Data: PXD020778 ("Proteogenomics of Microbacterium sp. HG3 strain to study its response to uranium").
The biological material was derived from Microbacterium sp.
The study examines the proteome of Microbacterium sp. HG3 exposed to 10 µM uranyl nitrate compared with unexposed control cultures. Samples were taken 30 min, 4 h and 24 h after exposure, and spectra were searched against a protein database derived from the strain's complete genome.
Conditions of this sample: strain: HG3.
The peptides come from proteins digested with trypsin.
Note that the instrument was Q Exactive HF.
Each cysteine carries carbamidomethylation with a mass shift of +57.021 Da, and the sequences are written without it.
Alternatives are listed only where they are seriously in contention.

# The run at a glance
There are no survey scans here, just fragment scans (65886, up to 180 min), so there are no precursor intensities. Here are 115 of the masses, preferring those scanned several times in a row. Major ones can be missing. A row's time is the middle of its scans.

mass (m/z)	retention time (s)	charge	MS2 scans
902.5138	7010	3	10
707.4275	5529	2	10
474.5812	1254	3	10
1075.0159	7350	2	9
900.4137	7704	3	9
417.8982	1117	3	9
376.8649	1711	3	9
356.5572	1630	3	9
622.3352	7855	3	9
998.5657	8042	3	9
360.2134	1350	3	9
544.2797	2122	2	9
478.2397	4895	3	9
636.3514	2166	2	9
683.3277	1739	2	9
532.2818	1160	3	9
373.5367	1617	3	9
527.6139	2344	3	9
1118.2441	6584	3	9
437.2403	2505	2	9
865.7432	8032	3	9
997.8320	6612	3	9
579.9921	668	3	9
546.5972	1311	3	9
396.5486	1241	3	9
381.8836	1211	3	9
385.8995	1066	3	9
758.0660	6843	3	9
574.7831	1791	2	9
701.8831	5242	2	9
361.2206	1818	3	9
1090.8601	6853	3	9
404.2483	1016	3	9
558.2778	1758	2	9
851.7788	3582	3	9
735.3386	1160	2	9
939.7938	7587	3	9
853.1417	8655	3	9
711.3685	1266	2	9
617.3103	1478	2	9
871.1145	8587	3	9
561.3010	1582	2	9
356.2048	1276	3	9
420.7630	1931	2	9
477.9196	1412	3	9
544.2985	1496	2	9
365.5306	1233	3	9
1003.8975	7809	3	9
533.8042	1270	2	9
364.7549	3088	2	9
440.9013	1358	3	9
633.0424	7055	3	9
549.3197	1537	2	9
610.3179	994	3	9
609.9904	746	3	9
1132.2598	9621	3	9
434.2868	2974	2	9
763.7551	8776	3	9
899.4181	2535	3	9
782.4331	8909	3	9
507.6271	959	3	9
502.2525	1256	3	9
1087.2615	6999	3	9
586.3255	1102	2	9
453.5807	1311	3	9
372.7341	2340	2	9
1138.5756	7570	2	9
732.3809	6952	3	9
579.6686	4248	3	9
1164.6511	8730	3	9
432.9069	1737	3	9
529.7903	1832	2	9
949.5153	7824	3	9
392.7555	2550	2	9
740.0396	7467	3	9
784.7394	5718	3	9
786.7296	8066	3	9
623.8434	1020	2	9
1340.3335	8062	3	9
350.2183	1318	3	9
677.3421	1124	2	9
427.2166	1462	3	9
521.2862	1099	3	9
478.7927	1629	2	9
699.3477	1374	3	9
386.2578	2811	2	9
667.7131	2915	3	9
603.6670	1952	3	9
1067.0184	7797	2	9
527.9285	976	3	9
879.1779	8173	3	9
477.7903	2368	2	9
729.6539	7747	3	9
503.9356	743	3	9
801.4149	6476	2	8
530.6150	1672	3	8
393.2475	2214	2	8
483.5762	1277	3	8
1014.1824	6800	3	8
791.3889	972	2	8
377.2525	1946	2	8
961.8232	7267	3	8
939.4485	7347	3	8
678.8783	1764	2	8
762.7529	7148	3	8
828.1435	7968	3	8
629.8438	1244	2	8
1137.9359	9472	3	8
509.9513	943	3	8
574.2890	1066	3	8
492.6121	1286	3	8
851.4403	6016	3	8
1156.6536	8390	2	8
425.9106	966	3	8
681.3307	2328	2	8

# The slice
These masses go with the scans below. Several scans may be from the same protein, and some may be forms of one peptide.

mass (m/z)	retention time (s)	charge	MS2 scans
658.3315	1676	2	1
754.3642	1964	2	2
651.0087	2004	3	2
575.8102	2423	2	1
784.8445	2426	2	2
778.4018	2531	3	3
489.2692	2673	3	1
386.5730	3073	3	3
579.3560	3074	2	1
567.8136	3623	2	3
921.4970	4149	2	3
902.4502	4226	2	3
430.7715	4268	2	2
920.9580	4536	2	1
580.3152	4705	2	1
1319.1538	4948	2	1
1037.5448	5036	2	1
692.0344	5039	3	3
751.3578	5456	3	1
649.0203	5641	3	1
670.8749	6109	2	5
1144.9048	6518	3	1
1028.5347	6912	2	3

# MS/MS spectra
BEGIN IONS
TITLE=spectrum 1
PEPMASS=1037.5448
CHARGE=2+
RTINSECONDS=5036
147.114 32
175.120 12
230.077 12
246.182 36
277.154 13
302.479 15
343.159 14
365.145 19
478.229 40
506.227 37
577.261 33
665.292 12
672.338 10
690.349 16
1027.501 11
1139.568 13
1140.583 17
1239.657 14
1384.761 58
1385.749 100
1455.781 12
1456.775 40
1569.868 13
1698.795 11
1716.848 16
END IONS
Assignment: GGDYLLAPTHEEAFTLLVK [0.90]
Fragment matches: [(147.114, "y1"), (230.077, "b3"), (246.182, "y2"), (478.229, "a5"), (506.227, "b5"), (665.292, "int(PTHEEA)"), (672.338, "b7-18"), (690.349, "b7"), (1384.761, "y12"), (1455.781, "y13")]

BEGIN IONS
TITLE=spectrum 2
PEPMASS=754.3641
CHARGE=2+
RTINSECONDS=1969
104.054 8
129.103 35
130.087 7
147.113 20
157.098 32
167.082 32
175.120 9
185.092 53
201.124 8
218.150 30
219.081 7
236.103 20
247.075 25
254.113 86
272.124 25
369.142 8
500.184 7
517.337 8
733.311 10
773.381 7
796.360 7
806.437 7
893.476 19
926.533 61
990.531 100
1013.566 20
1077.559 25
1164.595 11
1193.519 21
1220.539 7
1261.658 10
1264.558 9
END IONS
Assignment: MDPSSPSAM(ox)ASLVAK [0.99]
From: Phosphoglucomutase, alpha-D-glucose phosphate-specific (pgm, A0A4Y4BDR8, Microbacterium maritypicum)
Fragment matches: [(104.054, "immonium M"), (129.103, "y1-18"), (130.087, "y1-17"), (147.113, "y1"), (201.124, "y2-17"), (218.150, "y2"), (219.081, "a2"), (247.075, "b2"), (254.113, "int(PSS-18)"), (272.124, "int(PSS)"), (500.184, "b5-18"), (517.337, "y5"), (806.437, "y8"), (893.476, "y9"), (926.533, "y10-64"), (990.531, "y10"), (1013.566, "y11-64"), (1077.559, "y11"), (1164.595, "y12"), (1261.658, "y13")]

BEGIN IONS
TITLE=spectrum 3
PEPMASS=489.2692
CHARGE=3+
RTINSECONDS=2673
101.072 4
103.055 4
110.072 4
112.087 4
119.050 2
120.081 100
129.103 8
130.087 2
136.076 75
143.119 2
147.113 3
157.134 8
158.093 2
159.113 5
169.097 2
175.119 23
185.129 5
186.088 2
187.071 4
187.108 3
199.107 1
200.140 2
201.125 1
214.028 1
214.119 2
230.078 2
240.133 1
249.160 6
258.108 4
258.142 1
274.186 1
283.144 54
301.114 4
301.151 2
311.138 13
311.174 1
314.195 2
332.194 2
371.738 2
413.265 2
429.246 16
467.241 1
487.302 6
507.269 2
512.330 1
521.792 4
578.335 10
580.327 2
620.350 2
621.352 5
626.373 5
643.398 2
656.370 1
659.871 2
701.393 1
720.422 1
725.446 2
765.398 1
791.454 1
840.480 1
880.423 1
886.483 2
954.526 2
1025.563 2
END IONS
Assignment: FYLANDVNVVRR [0.99]
From: DUF2469 domain-containing protein (DC432_12170, A0A2K2XMT1, Microbacterium testaceum)
Fragment matches: [(112.087, "immonium R-17"), (120.081, "immonium F"), (136.076, "immonium Y"), (157.134, "int(LA-28)"), (158.093, "y1-17"), (175.119, "y1"), (185.129, "int(LA)"), (186.088, "int(AN)"), (214.119, "int(VN)"), (230.078, "int(ND)"), (283.144, "a2"), (301.114, "int(AND)"), (311.138, "b2"), (314.195, "y2-17"), (371.738, "y6^2+"), (413.265, "y3-17"), (429.246, "y7^2+"), (512.330, "y4-17"), (521.792, "y9^2+"), (578.335, "y10^2+"), (626.373, "y5-17"), (643.398, "y5"), (659.871, "y11^2+"), (725.446, "y6-17"), (840.480, "y7-17"), (954.526, "y8-17"), (1025.563, "y9-17")]

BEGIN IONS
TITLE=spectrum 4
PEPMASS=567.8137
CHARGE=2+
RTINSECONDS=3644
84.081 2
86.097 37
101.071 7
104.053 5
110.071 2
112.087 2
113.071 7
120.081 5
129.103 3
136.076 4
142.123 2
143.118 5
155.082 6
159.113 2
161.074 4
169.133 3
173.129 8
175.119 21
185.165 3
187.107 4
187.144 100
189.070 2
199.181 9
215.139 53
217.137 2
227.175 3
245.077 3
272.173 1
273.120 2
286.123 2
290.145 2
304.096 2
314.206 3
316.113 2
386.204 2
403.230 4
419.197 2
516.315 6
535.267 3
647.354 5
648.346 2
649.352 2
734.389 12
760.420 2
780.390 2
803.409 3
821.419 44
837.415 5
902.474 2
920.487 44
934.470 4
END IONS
Assignment: TLVSSMIIDR [0.99]
From: Phosphoglucomutase, alpha-D-glucose phosphate-specific (pgm, A0A4Y4BDR8, Microbacterium maritypicum)
Fragment matches: [(86.097, "immonium L/I"), (104.053, "immonium M"), (112.087, "immonium R-17"), (159.113, "int(VS-28)"), (175.119, "y1"), (187.107, "int(VS)"), (187.144, "a2"), (199.181, "int(II-28)"), (215.139, "b2"), (227.175, "int(II)"), (273.120, "y2-17"), (290.145, "y2"), (314.206, "b3"), (386.204, "y3-17"), (403.230, "y3"), (419.197, "int(SSMI)"), (516.315, "y4"), (647.354, "y5"), (734.389, "y6"), (803.409, "y7-18"), (821.419, "y7"), (902.474, "y8-18"), (920.487, "y8")]

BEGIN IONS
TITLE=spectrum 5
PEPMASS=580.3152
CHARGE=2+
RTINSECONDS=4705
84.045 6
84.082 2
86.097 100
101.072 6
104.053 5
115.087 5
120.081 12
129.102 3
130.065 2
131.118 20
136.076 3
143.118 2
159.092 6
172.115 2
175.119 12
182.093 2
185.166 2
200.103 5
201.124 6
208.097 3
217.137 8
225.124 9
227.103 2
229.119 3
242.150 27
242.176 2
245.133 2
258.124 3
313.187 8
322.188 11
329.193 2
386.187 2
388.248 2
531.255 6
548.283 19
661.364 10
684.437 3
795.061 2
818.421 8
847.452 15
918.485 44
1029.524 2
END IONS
Assignment: IQAWLPEFR [0.99]
Fragment matches: [(84.045, "immonium E-18"), (86.097, "immonium L/I"), (101.072, "immonium Q"), (120.081, "immonium F"), (159.092, "immonium W"), (175.119, "y1"), (200.103, "int(QA)"), (225.124, "b2-17"), (227.103, "int(PE)"), (242.150, "b2"), (258.124, "int(AW)"), (313.187, "b3"), (322.188, "y2"), (531.255, "y4-17"), (548.283, "y4"), (661.364, "y5"), (847.452, "y6"), (918.485, "y7"), (1029.524, "y8-17")]

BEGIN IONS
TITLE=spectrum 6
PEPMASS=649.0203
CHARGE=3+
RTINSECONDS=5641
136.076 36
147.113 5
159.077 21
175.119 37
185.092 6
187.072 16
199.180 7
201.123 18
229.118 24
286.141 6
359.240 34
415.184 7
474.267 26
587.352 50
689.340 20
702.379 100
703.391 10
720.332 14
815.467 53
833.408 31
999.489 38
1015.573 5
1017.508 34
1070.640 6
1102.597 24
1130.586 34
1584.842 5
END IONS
Assignment: DAYVRDLPSIIDIDAIR [0.99]
From: Phosphoglucomutase, alpha-D-glucose phosphate-specific (pgm, A0A4Y4BDR8, Microbacterium maritypicum)
Fragment matches: [(136.076, "immonium Y"), (159.077, "a2"), (175.119, "y1"), (185.092, "int(PS)"), (187.072, "b2"), (201.123, "int(SI)"), (229.118, "int(DL)"), (359.240, "y3"), (415.184, "int(DIDA)"), (474.267, "y4"), (587.352, "y5"), (702.379, "y6"), (720.332, "b6"), (815.467, "y7"), (999.489, "b9-18"), (1015.573, "y9"), (1017.508, "b9"), (1102.597, "a10"), (1130.586, "b10")]

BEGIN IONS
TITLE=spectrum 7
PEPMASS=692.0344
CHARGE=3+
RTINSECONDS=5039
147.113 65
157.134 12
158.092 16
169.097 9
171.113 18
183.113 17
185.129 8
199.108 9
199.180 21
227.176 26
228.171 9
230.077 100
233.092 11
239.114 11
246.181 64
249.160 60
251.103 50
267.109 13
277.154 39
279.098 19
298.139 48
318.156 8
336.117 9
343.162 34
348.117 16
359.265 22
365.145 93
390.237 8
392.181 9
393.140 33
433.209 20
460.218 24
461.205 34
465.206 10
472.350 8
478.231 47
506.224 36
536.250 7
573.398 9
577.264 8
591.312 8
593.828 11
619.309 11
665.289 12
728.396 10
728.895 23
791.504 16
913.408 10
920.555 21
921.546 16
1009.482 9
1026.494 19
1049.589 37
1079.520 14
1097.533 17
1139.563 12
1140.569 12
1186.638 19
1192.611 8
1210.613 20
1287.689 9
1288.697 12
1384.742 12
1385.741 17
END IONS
The same neutral mass as scan 1, at another charge and at about the same time. Shared peaks include that scan's b3, b5, y1, y2 and y12.
Assignment: GGDYLLAPTHEEAFTLLVK [0.99]
Fragment matches: [(147.113, "y1"), (228.171, "y2-18"), (230.077, "b3"), (246.181, "y2"), (336.117, "int(GDY)"), (359.265, "y3"), (365.145, "a4"), (390.237, "int(YLL)"), (392.181, "int(DYL)"), (393.140, "b4"), (465.206, "int(PTHE)"), (472.350, "y4"), (478.231, "a5"), (506.224, "b5"), (573.398, "y5"), (591.312, "a6"), (593.828, "y10^2+"), (619.309, "b6"), (665.289, "int(PTHEEA)"), (728.396, "y13^2+"), (791.504, "y7"), (1049.589, "y9"), (1186.638, "y10"), (1287.689, "y11"), (1288.697, "y11 isotope"), (1384.742, "y12"), (1385.741, "y12 isotope")]

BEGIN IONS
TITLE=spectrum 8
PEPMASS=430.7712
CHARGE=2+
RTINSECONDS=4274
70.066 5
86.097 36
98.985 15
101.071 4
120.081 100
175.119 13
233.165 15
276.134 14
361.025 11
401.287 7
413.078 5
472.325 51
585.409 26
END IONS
Assignment: AGFIALLR [0.98]
Fragment matches: [(86.097, "immonium L/I"), (101.071, "a2"), (120.081, "immonium F"), (175.119, "y1"), (276.134, "b3"), (401.287, "y3"), (472.325, "y4"), (585.409, "y5")]

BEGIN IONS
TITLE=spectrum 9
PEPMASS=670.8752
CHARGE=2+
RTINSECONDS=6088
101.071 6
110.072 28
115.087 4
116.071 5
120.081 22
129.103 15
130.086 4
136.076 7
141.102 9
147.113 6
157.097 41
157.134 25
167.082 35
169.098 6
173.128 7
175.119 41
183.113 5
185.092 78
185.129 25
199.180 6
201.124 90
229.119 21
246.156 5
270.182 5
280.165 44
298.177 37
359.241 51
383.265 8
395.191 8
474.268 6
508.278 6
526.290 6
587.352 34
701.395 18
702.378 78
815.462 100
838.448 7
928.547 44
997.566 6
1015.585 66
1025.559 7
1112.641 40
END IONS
Relative to scan 6, the neutral mass is about 604.30 Da lighter. Shared peaks include that scan's y1, y3, y4, y5, y6, y7 and y9. Moved by the same mass: scan 6's b10 to 526.290 (b5 here).
Assignment: DLPSIIDIDAIR [0.99]
From: Phosphoglucomutase, alpha-D-glucose phosphate-specific (pgm, A0A4Y4BDR8, Microbacterium maritypicum)
Fragment matches: [(157.097, "int(PS-28)"), (157.134, "int(AI-28)"), (167.082, "int(PS-18)"), (175.119, "y1"), (185.092, "int(PS)"), (185.129, "int(AI)"), (201.124, "a2"), (229.119, "b2"), (298.177, "a3"), (359.241, "y3"), (395.191, "b4-18"), (474.268, "y4"), (508.278, "b5-18"), (526.290, "b5"), (587.352, "y5"), (702.378, "y6"), (815.462, "y7"), (928.547, "y8"), (997.566, "y9-18"), (1015.585, "y9"), (1112.641, "y10")]

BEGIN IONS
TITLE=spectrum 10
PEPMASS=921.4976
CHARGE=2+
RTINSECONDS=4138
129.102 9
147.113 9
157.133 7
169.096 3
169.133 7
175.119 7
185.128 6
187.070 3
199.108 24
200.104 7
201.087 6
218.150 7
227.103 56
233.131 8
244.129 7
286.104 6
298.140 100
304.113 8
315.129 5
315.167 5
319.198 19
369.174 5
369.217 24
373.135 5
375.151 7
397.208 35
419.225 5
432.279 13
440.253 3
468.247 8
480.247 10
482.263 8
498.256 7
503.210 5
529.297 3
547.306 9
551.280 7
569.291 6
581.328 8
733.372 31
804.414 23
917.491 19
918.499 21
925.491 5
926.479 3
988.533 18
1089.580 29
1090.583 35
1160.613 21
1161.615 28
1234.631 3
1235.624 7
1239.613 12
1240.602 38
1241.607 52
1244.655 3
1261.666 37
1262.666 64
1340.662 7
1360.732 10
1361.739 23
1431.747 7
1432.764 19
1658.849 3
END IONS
Assignment: LAPEAVTATALAGEDITAK [0.99]
From: Phosphoglucomutase, alpha-D-glucose phosphate-specific (pgm, A0A4Y4BDR8, Microbacterium maritypicum)
Fragment matches: [(129.102, "y1-18"), (147.113, "y1"), (157.133, "a2"), (185.128, "b2"), (218.150, "y2"), (244.129, "int(ATA)"), (298.140, "int(APE)"), (319.198, "y3"), (369.174, "int(APEA)"), (373.135, "int(AGED)"), (397.208, "int(PEAV)"), (432.279, "y4"), (482.263, "b5"), (498.256, "int(PEAVT)"), (529.297, "y5-18"), (547.306, "y5"), (569.291, "int(PEAVTA)"), (581.328, "b6"), (733.372, "y7"), (804.414, "y8"), (917.491, "y9"), (918.499, "y9 isotope"), (925.491, "b10"), (988.533, "y10"), (1089.580, "y11"), (1090.583, "y11 isotope"), (1160.613, "y12"), (1161.615, "y12 isotope"), (1244.655, "y13-17"), (1261.666, "y13"), (1360.732, "y14"), (1431.747, "y15")]

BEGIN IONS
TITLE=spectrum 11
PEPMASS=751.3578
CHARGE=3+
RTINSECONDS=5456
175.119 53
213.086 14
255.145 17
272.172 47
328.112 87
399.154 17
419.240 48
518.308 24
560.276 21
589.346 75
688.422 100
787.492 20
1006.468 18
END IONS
Assignment: YGVAADEAASAPDDMVVAVFPR as its M+1 isotope [0.70]; alternatively YGVAGDDAVAAPDDM(ox)VVAVFPR as its M+1 isotope [0.20]
The evidence is split between these peptides.
Fragment matches, assuming the first: [(175.119, "y1"), (213.086, "int(PD)"), (255.145, "y2-17"), (272.172, "y2"), (399.154, "int(APDD)"), (419.240, "y3"), (518.308, "y4"), (589.346, "y5"), (688.422, "y6"), (787.492, "y7")]

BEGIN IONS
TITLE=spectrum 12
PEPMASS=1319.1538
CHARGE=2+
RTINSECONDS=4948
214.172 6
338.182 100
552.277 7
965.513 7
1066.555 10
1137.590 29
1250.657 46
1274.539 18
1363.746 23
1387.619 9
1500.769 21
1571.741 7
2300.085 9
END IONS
Assignment: GSSLSNSFNENHILATTQAIVDYR [0.90]
From: Phosphoglucomutase, alpha-D-glucose phosphate-specific (pgm, A0A4Y4BDR8, Microbacterium maritypicum)
Fragment matches: [(338.182, "y2"), (552.277, "y4"), (965.513, "y8"), (1066.555, "y9"), (1137.590, "y10"), (1250.657, "y11"), (1274.539, "b12"), (1363.746, "y12"), (1387.619, "b13"), (1571.741, "b15"), (2300.085, "b22")]

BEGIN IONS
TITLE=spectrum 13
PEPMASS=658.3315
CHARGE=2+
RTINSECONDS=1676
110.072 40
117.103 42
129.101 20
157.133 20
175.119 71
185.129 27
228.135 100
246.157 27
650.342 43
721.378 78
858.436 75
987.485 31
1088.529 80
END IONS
Assignment: VQTEHAWFAAR [0.99]
From: Phosphoglucomutase, alpha-D-glucose phosphate-specific (pgm, A0A4Y4BDR8, Microbacterium maritypicum)
Fragment matches: [(110.072, "immonium H"), (175.119, "y1"), (228.135, "b2"), (246.157, "y2"), (650.342, "y5"), (721.378, "y6"), (858.436, "y7"), (987.485, "y8"), (1088.529, "y9")]

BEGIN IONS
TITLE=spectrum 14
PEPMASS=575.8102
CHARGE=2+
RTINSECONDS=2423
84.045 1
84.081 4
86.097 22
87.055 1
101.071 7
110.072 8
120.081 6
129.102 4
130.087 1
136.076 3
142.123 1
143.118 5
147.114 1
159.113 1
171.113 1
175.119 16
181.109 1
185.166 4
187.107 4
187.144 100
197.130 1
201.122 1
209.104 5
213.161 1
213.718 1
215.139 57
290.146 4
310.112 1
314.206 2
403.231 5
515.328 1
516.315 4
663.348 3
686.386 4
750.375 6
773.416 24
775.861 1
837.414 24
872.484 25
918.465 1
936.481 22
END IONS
Compared with scan 4, this peptide measures about 15.99 Da heavier. The peaks in common include that scan's b2, b3, y1, y2, y3 and y4. Shifted by that mass: that scan's y5 to 663.348, y6 to 750.375, y7 to 837.414, y8 to 936.481.
Assignment: TLVSSM(ox)IIDR [0.99]
From: Phosphoglucomutase, alpha-D-glucose phosphate-specific (pgm, A0A4Y4BDR8, Microbacterium maritypicum)
Fragment matches: [(86.097, "immonium L/I"), (159.113, "int(VS-28)"), (175.119, "y1"), (185.166, "int(LV-28)"), (187.107, "int(VS)"), (187.144, "a2"), (197.130, "b2-18"), (213.161, "int(LV)"), (215.139, "b2"), (290.146, "y2"), (314.206, "b3"), (403.231, "y3"), (516.315, "y4"), (663.348, "y5"), (686.386, "y6-64"), (750.375, "y6"), (773.416, "y7-64"), (837.414, "y7"), (872.484, "y8-64"), (918.465, "y8-18"), (936.481, "y8")]

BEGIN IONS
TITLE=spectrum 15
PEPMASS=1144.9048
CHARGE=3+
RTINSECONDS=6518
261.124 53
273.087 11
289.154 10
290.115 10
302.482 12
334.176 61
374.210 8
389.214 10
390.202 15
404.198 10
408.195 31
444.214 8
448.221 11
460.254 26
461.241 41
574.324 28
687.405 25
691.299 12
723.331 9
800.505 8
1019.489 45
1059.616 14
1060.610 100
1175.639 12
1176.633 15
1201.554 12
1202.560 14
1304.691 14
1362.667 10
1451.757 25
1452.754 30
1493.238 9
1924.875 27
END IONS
Assignment: unassigned
A peptide near this m/z would explain some peaks: GYINPYFVTDPERQEAVFEDPYILIANQK [z=3] - b3 334.176, y3 389.214, b4 448.221, y4 460.254, y9 1059.616

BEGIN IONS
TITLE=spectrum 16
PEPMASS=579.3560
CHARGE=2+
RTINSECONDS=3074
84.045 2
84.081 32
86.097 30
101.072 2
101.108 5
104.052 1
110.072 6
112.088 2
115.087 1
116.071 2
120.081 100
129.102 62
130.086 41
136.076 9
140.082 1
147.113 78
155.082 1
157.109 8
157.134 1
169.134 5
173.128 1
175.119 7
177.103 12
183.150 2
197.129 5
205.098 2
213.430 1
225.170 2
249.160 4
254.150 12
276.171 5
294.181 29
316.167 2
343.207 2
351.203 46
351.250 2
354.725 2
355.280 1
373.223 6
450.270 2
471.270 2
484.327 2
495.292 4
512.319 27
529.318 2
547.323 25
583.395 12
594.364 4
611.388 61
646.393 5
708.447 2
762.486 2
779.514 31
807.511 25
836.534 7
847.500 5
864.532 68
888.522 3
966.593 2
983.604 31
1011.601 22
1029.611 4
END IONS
Assignment: RLLEVPVGFK [0.99]
From: Phosphoglucomutase, alpha-D-glucose phosphate-specific (pgm, A0A4Y4BDR8, Microbacterium maritypicum)
Fragment matches: [(84.045, "immonium E-18"), (84.081, "immonium K-17"), (86.097, "immonium L/I"), (101.108, "immonium K"), (112.088, "immonium R-17"), (120.081, "immonium F"), (129.102, "y1-18"), (130.086, "y1-17"), (147.113, "y1"), (169.134, "int(VP-28)"), (177.103, "int(GF-28)"), (197.129, "int(VP)"), (205.098, "int(GF)"), (254.150, "int(PVG)"), (276.171, "y2-18"), (294.181, "y2"), (351.203, "y3"), (354.725, "b6^2+"), (355.280, "a3"), (450.270, "y4"), (484.327, "a4"), (495.292, "b4-17"), (512.319, "b4"), (547.323, "y5"), (583.395, "a5"), (594.364, "b5-17"), (611.388, "b5"), (646.393, "y6"), (708.447, "b6"), (779.514, "a7"), (807.511, "b7"), (836.534, "a8"), (847.500, "b8-17"), (864.532, "b8"), (888.522, "y8"), (983.604, "a9"), (1011.601, "b9")]

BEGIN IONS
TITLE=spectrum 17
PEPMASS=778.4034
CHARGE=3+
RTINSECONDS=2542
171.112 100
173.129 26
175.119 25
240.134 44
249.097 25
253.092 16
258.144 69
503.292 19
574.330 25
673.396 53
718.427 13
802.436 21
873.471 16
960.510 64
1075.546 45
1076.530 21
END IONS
Assignment: VASLTVDHGLQHDSAEVASVAAR [0.90]
Fragment matches: [(171.112, "b2"), (175.119, "y1"), (240.134, "b3-18"), (253.092, "int(DH)"), (258.144, "b3"), (503.292, "y5"), (574.330, "y6"), (673.396, "y7"), (802.436, "y8"), (873.471, "y9"), (960.510, "y10"), (1075.546, "y11")]

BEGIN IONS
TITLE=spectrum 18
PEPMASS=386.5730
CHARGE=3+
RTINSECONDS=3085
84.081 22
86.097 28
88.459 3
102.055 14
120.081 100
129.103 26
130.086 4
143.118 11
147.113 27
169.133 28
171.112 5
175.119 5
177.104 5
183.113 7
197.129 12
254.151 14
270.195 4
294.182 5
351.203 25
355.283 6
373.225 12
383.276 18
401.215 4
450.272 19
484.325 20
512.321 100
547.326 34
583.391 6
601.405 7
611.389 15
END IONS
Same neutral mass as scan 16, at another charge and at about the same time. Shared peaks include that scan's b4, b5, y1, y2, y3, y4 and y5.
Assignment: RLLEVPVGFK [0.99]
From: Phosphoglucomutase, alpha-D-glucose phosphate-specific (pgm, A0A4Y4BDR8, Microbacterium maritypicum)
Fragment matches: [(84.081, "immonium K-17"), (86.097, "immonium L/I"), (102.055, "immonium E"), (120.081, "immonium F"), (129.103, "y1-18"), (130.086, "y1-17"), (147.113, "y1"), (169.133, "int(VP-28)"), (197.129, "int(VP)"), (254.151, "int(PVG)"), (270.195, "b2"), (294.182, "y2"), (351.203, "y3"), (355.283, "a3"), (383.276, "b3"), (450.272, "y4"), (484.325, "a4"), (512.321, "b4"), (547.326, "y5"), (583.391, "a5"), (611.389, "b5")]

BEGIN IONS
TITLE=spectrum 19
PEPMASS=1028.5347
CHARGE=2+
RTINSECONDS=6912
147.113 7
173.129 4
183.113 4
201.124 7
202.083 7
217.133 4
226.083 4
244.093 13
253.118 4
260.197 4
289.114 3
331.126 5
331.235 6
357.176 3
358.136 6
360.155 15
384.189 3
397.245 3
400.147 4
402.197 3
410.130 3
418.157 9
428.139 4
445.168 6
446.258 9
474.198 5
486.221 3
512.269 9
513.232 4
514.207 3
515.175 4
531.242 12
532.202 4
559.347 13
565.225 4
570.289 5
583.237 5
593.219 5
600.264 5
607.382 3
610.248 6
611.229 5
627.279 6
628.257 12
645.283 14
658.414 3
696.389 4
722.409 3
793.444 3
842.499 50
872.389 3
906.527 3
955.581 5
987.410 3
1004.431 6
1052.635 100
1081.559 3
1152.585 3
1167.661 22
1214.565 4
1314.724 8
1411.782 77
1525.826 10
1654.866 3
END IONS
Assignment: LSSNENPFDPLPSVLDALK [0.99]
Fragment matches: [(147.113, "y1"), (173.129, "a2"), (183.113, "b2-18"), (201.124, "b2"), (202.083, "int(SN)"), (226.083, "int(NE-18)"), (244.093, "int(NE)"), (260.197, "y2"), (289.114, "int(SSN)"), (331.126, "int(SNE)"), (331.235, "y3"), (358.136, "int(NEN)"), (360.155, "int(PFD)"), (384.189, "b4-18"), (397.245, "int(LPSV)"), (402.197, "b4"), (418.157, "int(SSNE)"), (445.168, "int(SNEN)"), (446.258, "y4"), (474.198, "int(NPFD)"), (512.269, "int(PSVLD)"), (513.232, "b5-18"), (531.242, "b5"), (559.347, "y5"), (570.289, "int(PFDPL)"), (607.382, "int(PLPSVL)"), (627.279, "b6-18"), (628.257, "b6-17"), (645.283, "b6"), (658.414, "y6"), (842.499, "y8"), (955.581, "y9"), (987.410, "b9-17"), (1004.431, "b9"), (1052.635, "y10"), (1167.661, "y11"), (1214.565, "b11"), (1314.724, "y12"), (1411.782, "y13"), (1525.826, "y14"), (1654.866, "y15")]

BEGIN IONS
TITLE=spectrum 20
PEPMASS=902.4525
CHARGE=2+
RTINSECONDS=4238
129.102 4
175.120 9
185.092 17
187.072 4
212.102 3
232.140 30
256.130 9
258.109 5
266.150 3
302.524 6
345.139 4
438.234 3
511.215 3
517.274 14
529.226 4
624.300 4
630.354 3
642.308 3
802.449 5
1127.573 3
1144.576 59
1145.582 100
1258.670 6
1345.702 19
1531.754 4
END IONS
Assignment: TTAGESLPNMTAIGLDGR [0.90]
Fragment matches: [(175.120, "y1"), (185.092, "b2-18"), (187.072, "int(GE)"), (212.102, "int(PN)"), (232.140, "y2"), (256.130, "b3-18"), (258.109, "int(AGE)"), (345.139, "int(AGES)"), (517.274, "y5"), (529.226, "b6-18"), (630.354, "y6"), (642.308, "b7-18"), (802.449, "y8"), (1127.573, "y11-17"), (1144.576, "y11")]

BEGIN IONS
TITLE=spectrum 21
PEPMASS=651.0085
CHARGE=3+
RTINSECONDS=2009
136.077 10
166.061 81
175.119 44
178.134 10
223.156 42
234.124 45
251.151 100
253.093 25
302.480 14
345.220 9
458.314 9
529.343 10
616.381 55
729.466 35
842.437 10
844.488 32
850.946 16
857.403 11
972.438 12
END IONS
Assignment: IHDEVRGYHDISAIVAR [0.99]
Fragment matches: [(136.077, "immonium Y"), (175.119, "y1"), (223.156, "a2"), (251.151, "b2"), (253.093, "int(HD)"), (345.220, "y3"), (458.314, "y4"), (529.343, "y5"), (616.381, "y6"), (729.466, "y7"), (842.437, "y15-17^2+"), (844.488, "y8"), (850.946, "y15^2+")]

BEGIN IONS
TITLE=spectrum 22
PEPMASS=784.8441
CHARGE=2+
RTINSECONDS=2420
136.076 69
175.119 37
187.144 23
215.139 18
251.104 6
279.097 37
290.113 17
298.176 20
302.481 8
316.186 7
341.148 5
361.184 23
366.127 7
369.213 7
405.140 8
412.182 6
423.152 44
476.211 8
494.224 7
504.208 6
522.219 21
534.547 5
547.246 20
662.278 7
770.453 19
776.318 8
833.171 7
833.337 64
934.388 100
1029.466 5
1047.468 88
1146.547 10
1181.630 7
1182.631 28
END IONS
Assignment: GSYDVLTGNDADADR [0.99]
From: Phosphoglucomutase, alpha-D-glucose phosphate-specific (pgm, A0A4Y4BDR8, Microbacterium maritypicum)
Fragment matches: [(136.076, "immonium Y"), (175.119, "y1"), (187.144, "int(LT-28)"), (215.139, "int(LT)"), (251.104, "int(SY)"), (279.097, "int(YD)"), (290.113, "b3-18"), (361.184, "y3"), (366.127, "int(SYD)"), (405.140, "b4-18"), (423.152, "b4"), (476.211, "y4"), (494.224, "a5"), (504.208, "b5-18"), (522.219, "b5"), (547.246, "y5"), (662.278, "y6"), (776.318, "y7"), (833.337, "y8"), (934.388, "y9"), (1029.466, "y10-18"), (1047.468, "y10"), (1146.547, "y11")]

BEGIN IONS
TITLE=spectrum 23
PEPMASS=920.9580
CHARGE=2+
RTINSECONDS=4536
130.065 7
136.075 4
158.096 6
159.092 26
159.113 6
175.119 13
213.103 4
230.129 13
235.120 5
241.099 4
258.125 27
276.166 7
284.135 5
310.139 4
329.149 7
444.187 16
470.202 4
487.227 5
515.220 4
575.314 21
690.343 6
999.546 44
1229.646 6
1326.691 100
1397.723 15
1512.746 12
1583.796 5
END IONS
Assignment: WAADAPTEPIVDLGETR [0.99]
From: DNA photolyase family protein (NMQ05_08610, A0ACD4BB21, Microbacterium maritypicum)
Fragment matches: [(159.092, "immonium W"), (175.119, "y1"), (230.129, "a2"), (258.125, "b2"), (276.166, "y2"), (444.187, "b4"), (487.227, "a5"), (515.220, "b5"), (575.314, "y5"), (690.343, "y6"), (999.546, "y9"), (1229.646, "y11"), (1326.691, "y12"), (1397.723, "y13"), (1512.746, "y14"), (1583.796, "y15")]

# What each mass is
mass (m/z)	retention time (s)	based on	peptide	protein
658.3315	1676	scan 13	VQTEHAWFAAR	pgm
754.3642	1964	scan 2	MDPSSPSAM(ox)ASLVAK	pgm
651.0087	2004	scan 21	IHDEVRGYHDISAIVAR	-
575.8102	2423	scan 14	TLVSSM(ox)IIDR	pgm
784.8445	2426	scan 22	GSYDVLTGNDADADR	pgm
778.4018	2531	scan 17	VASLTVDHGLQHDSAEVASVAAR	-
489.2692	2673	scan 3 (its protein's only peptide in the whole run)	FYLANDVNVVRR	DUF2469 domain-containing protein (A0A2K2XMT1) (rests on one peptide)
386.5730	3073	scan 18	RLLEVPVGFK	pgm
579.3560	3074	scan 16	RLLEVPVGFK	pgm
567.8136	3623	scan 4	TLVSSMIIDR	pgm
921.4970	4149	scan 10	LAPEAVTATALAGEDITAK	pgm
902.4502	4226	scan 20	TTAGESLPNMTAIGLDGR	-
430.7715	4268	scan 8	AGFIALLR	-
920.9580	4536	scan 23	WAADAPTEPIVDLGETR	DNA photolyase family protein (A0ACD4BB21)
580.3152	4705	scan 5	IQAWLPEFR	-
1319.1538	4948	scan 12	GSSLSNSFNENHILATTQAIVDYR	pgm
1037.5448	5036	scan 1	GGDYLLAPTHEEAFTLLVK	-
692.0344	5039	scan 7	GGDYLLAPTHEEAFTLLVK	-
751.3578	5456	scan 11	YGVAADEAASAPDDMVVAVFPR as its M+1 isotope (uncertain)	-
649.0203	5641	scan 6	DAYVRDLPSIIDIDAIR	pgm
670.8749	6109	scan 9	DLPSIIDIDAIR	pgm
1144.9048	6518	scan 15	no label	-
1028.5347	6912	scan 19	LSSNENPFDPLPSVLDALK	-

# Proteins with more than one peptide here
- Scans 2, 4, 6, 9, 10, 12, 13, 14, 16, 18 and 22: 9 peptides of Phosphoglucomutase, alpha-D-glucose phosphate-specific (pgm, A0A4Y4BDR8, Microbacterium maritypicum). These scans cover residues 47-70, 210-226, 280-294, 296-310, 350-359, 367-376, 465-483 and 499-509 of its 547 residues.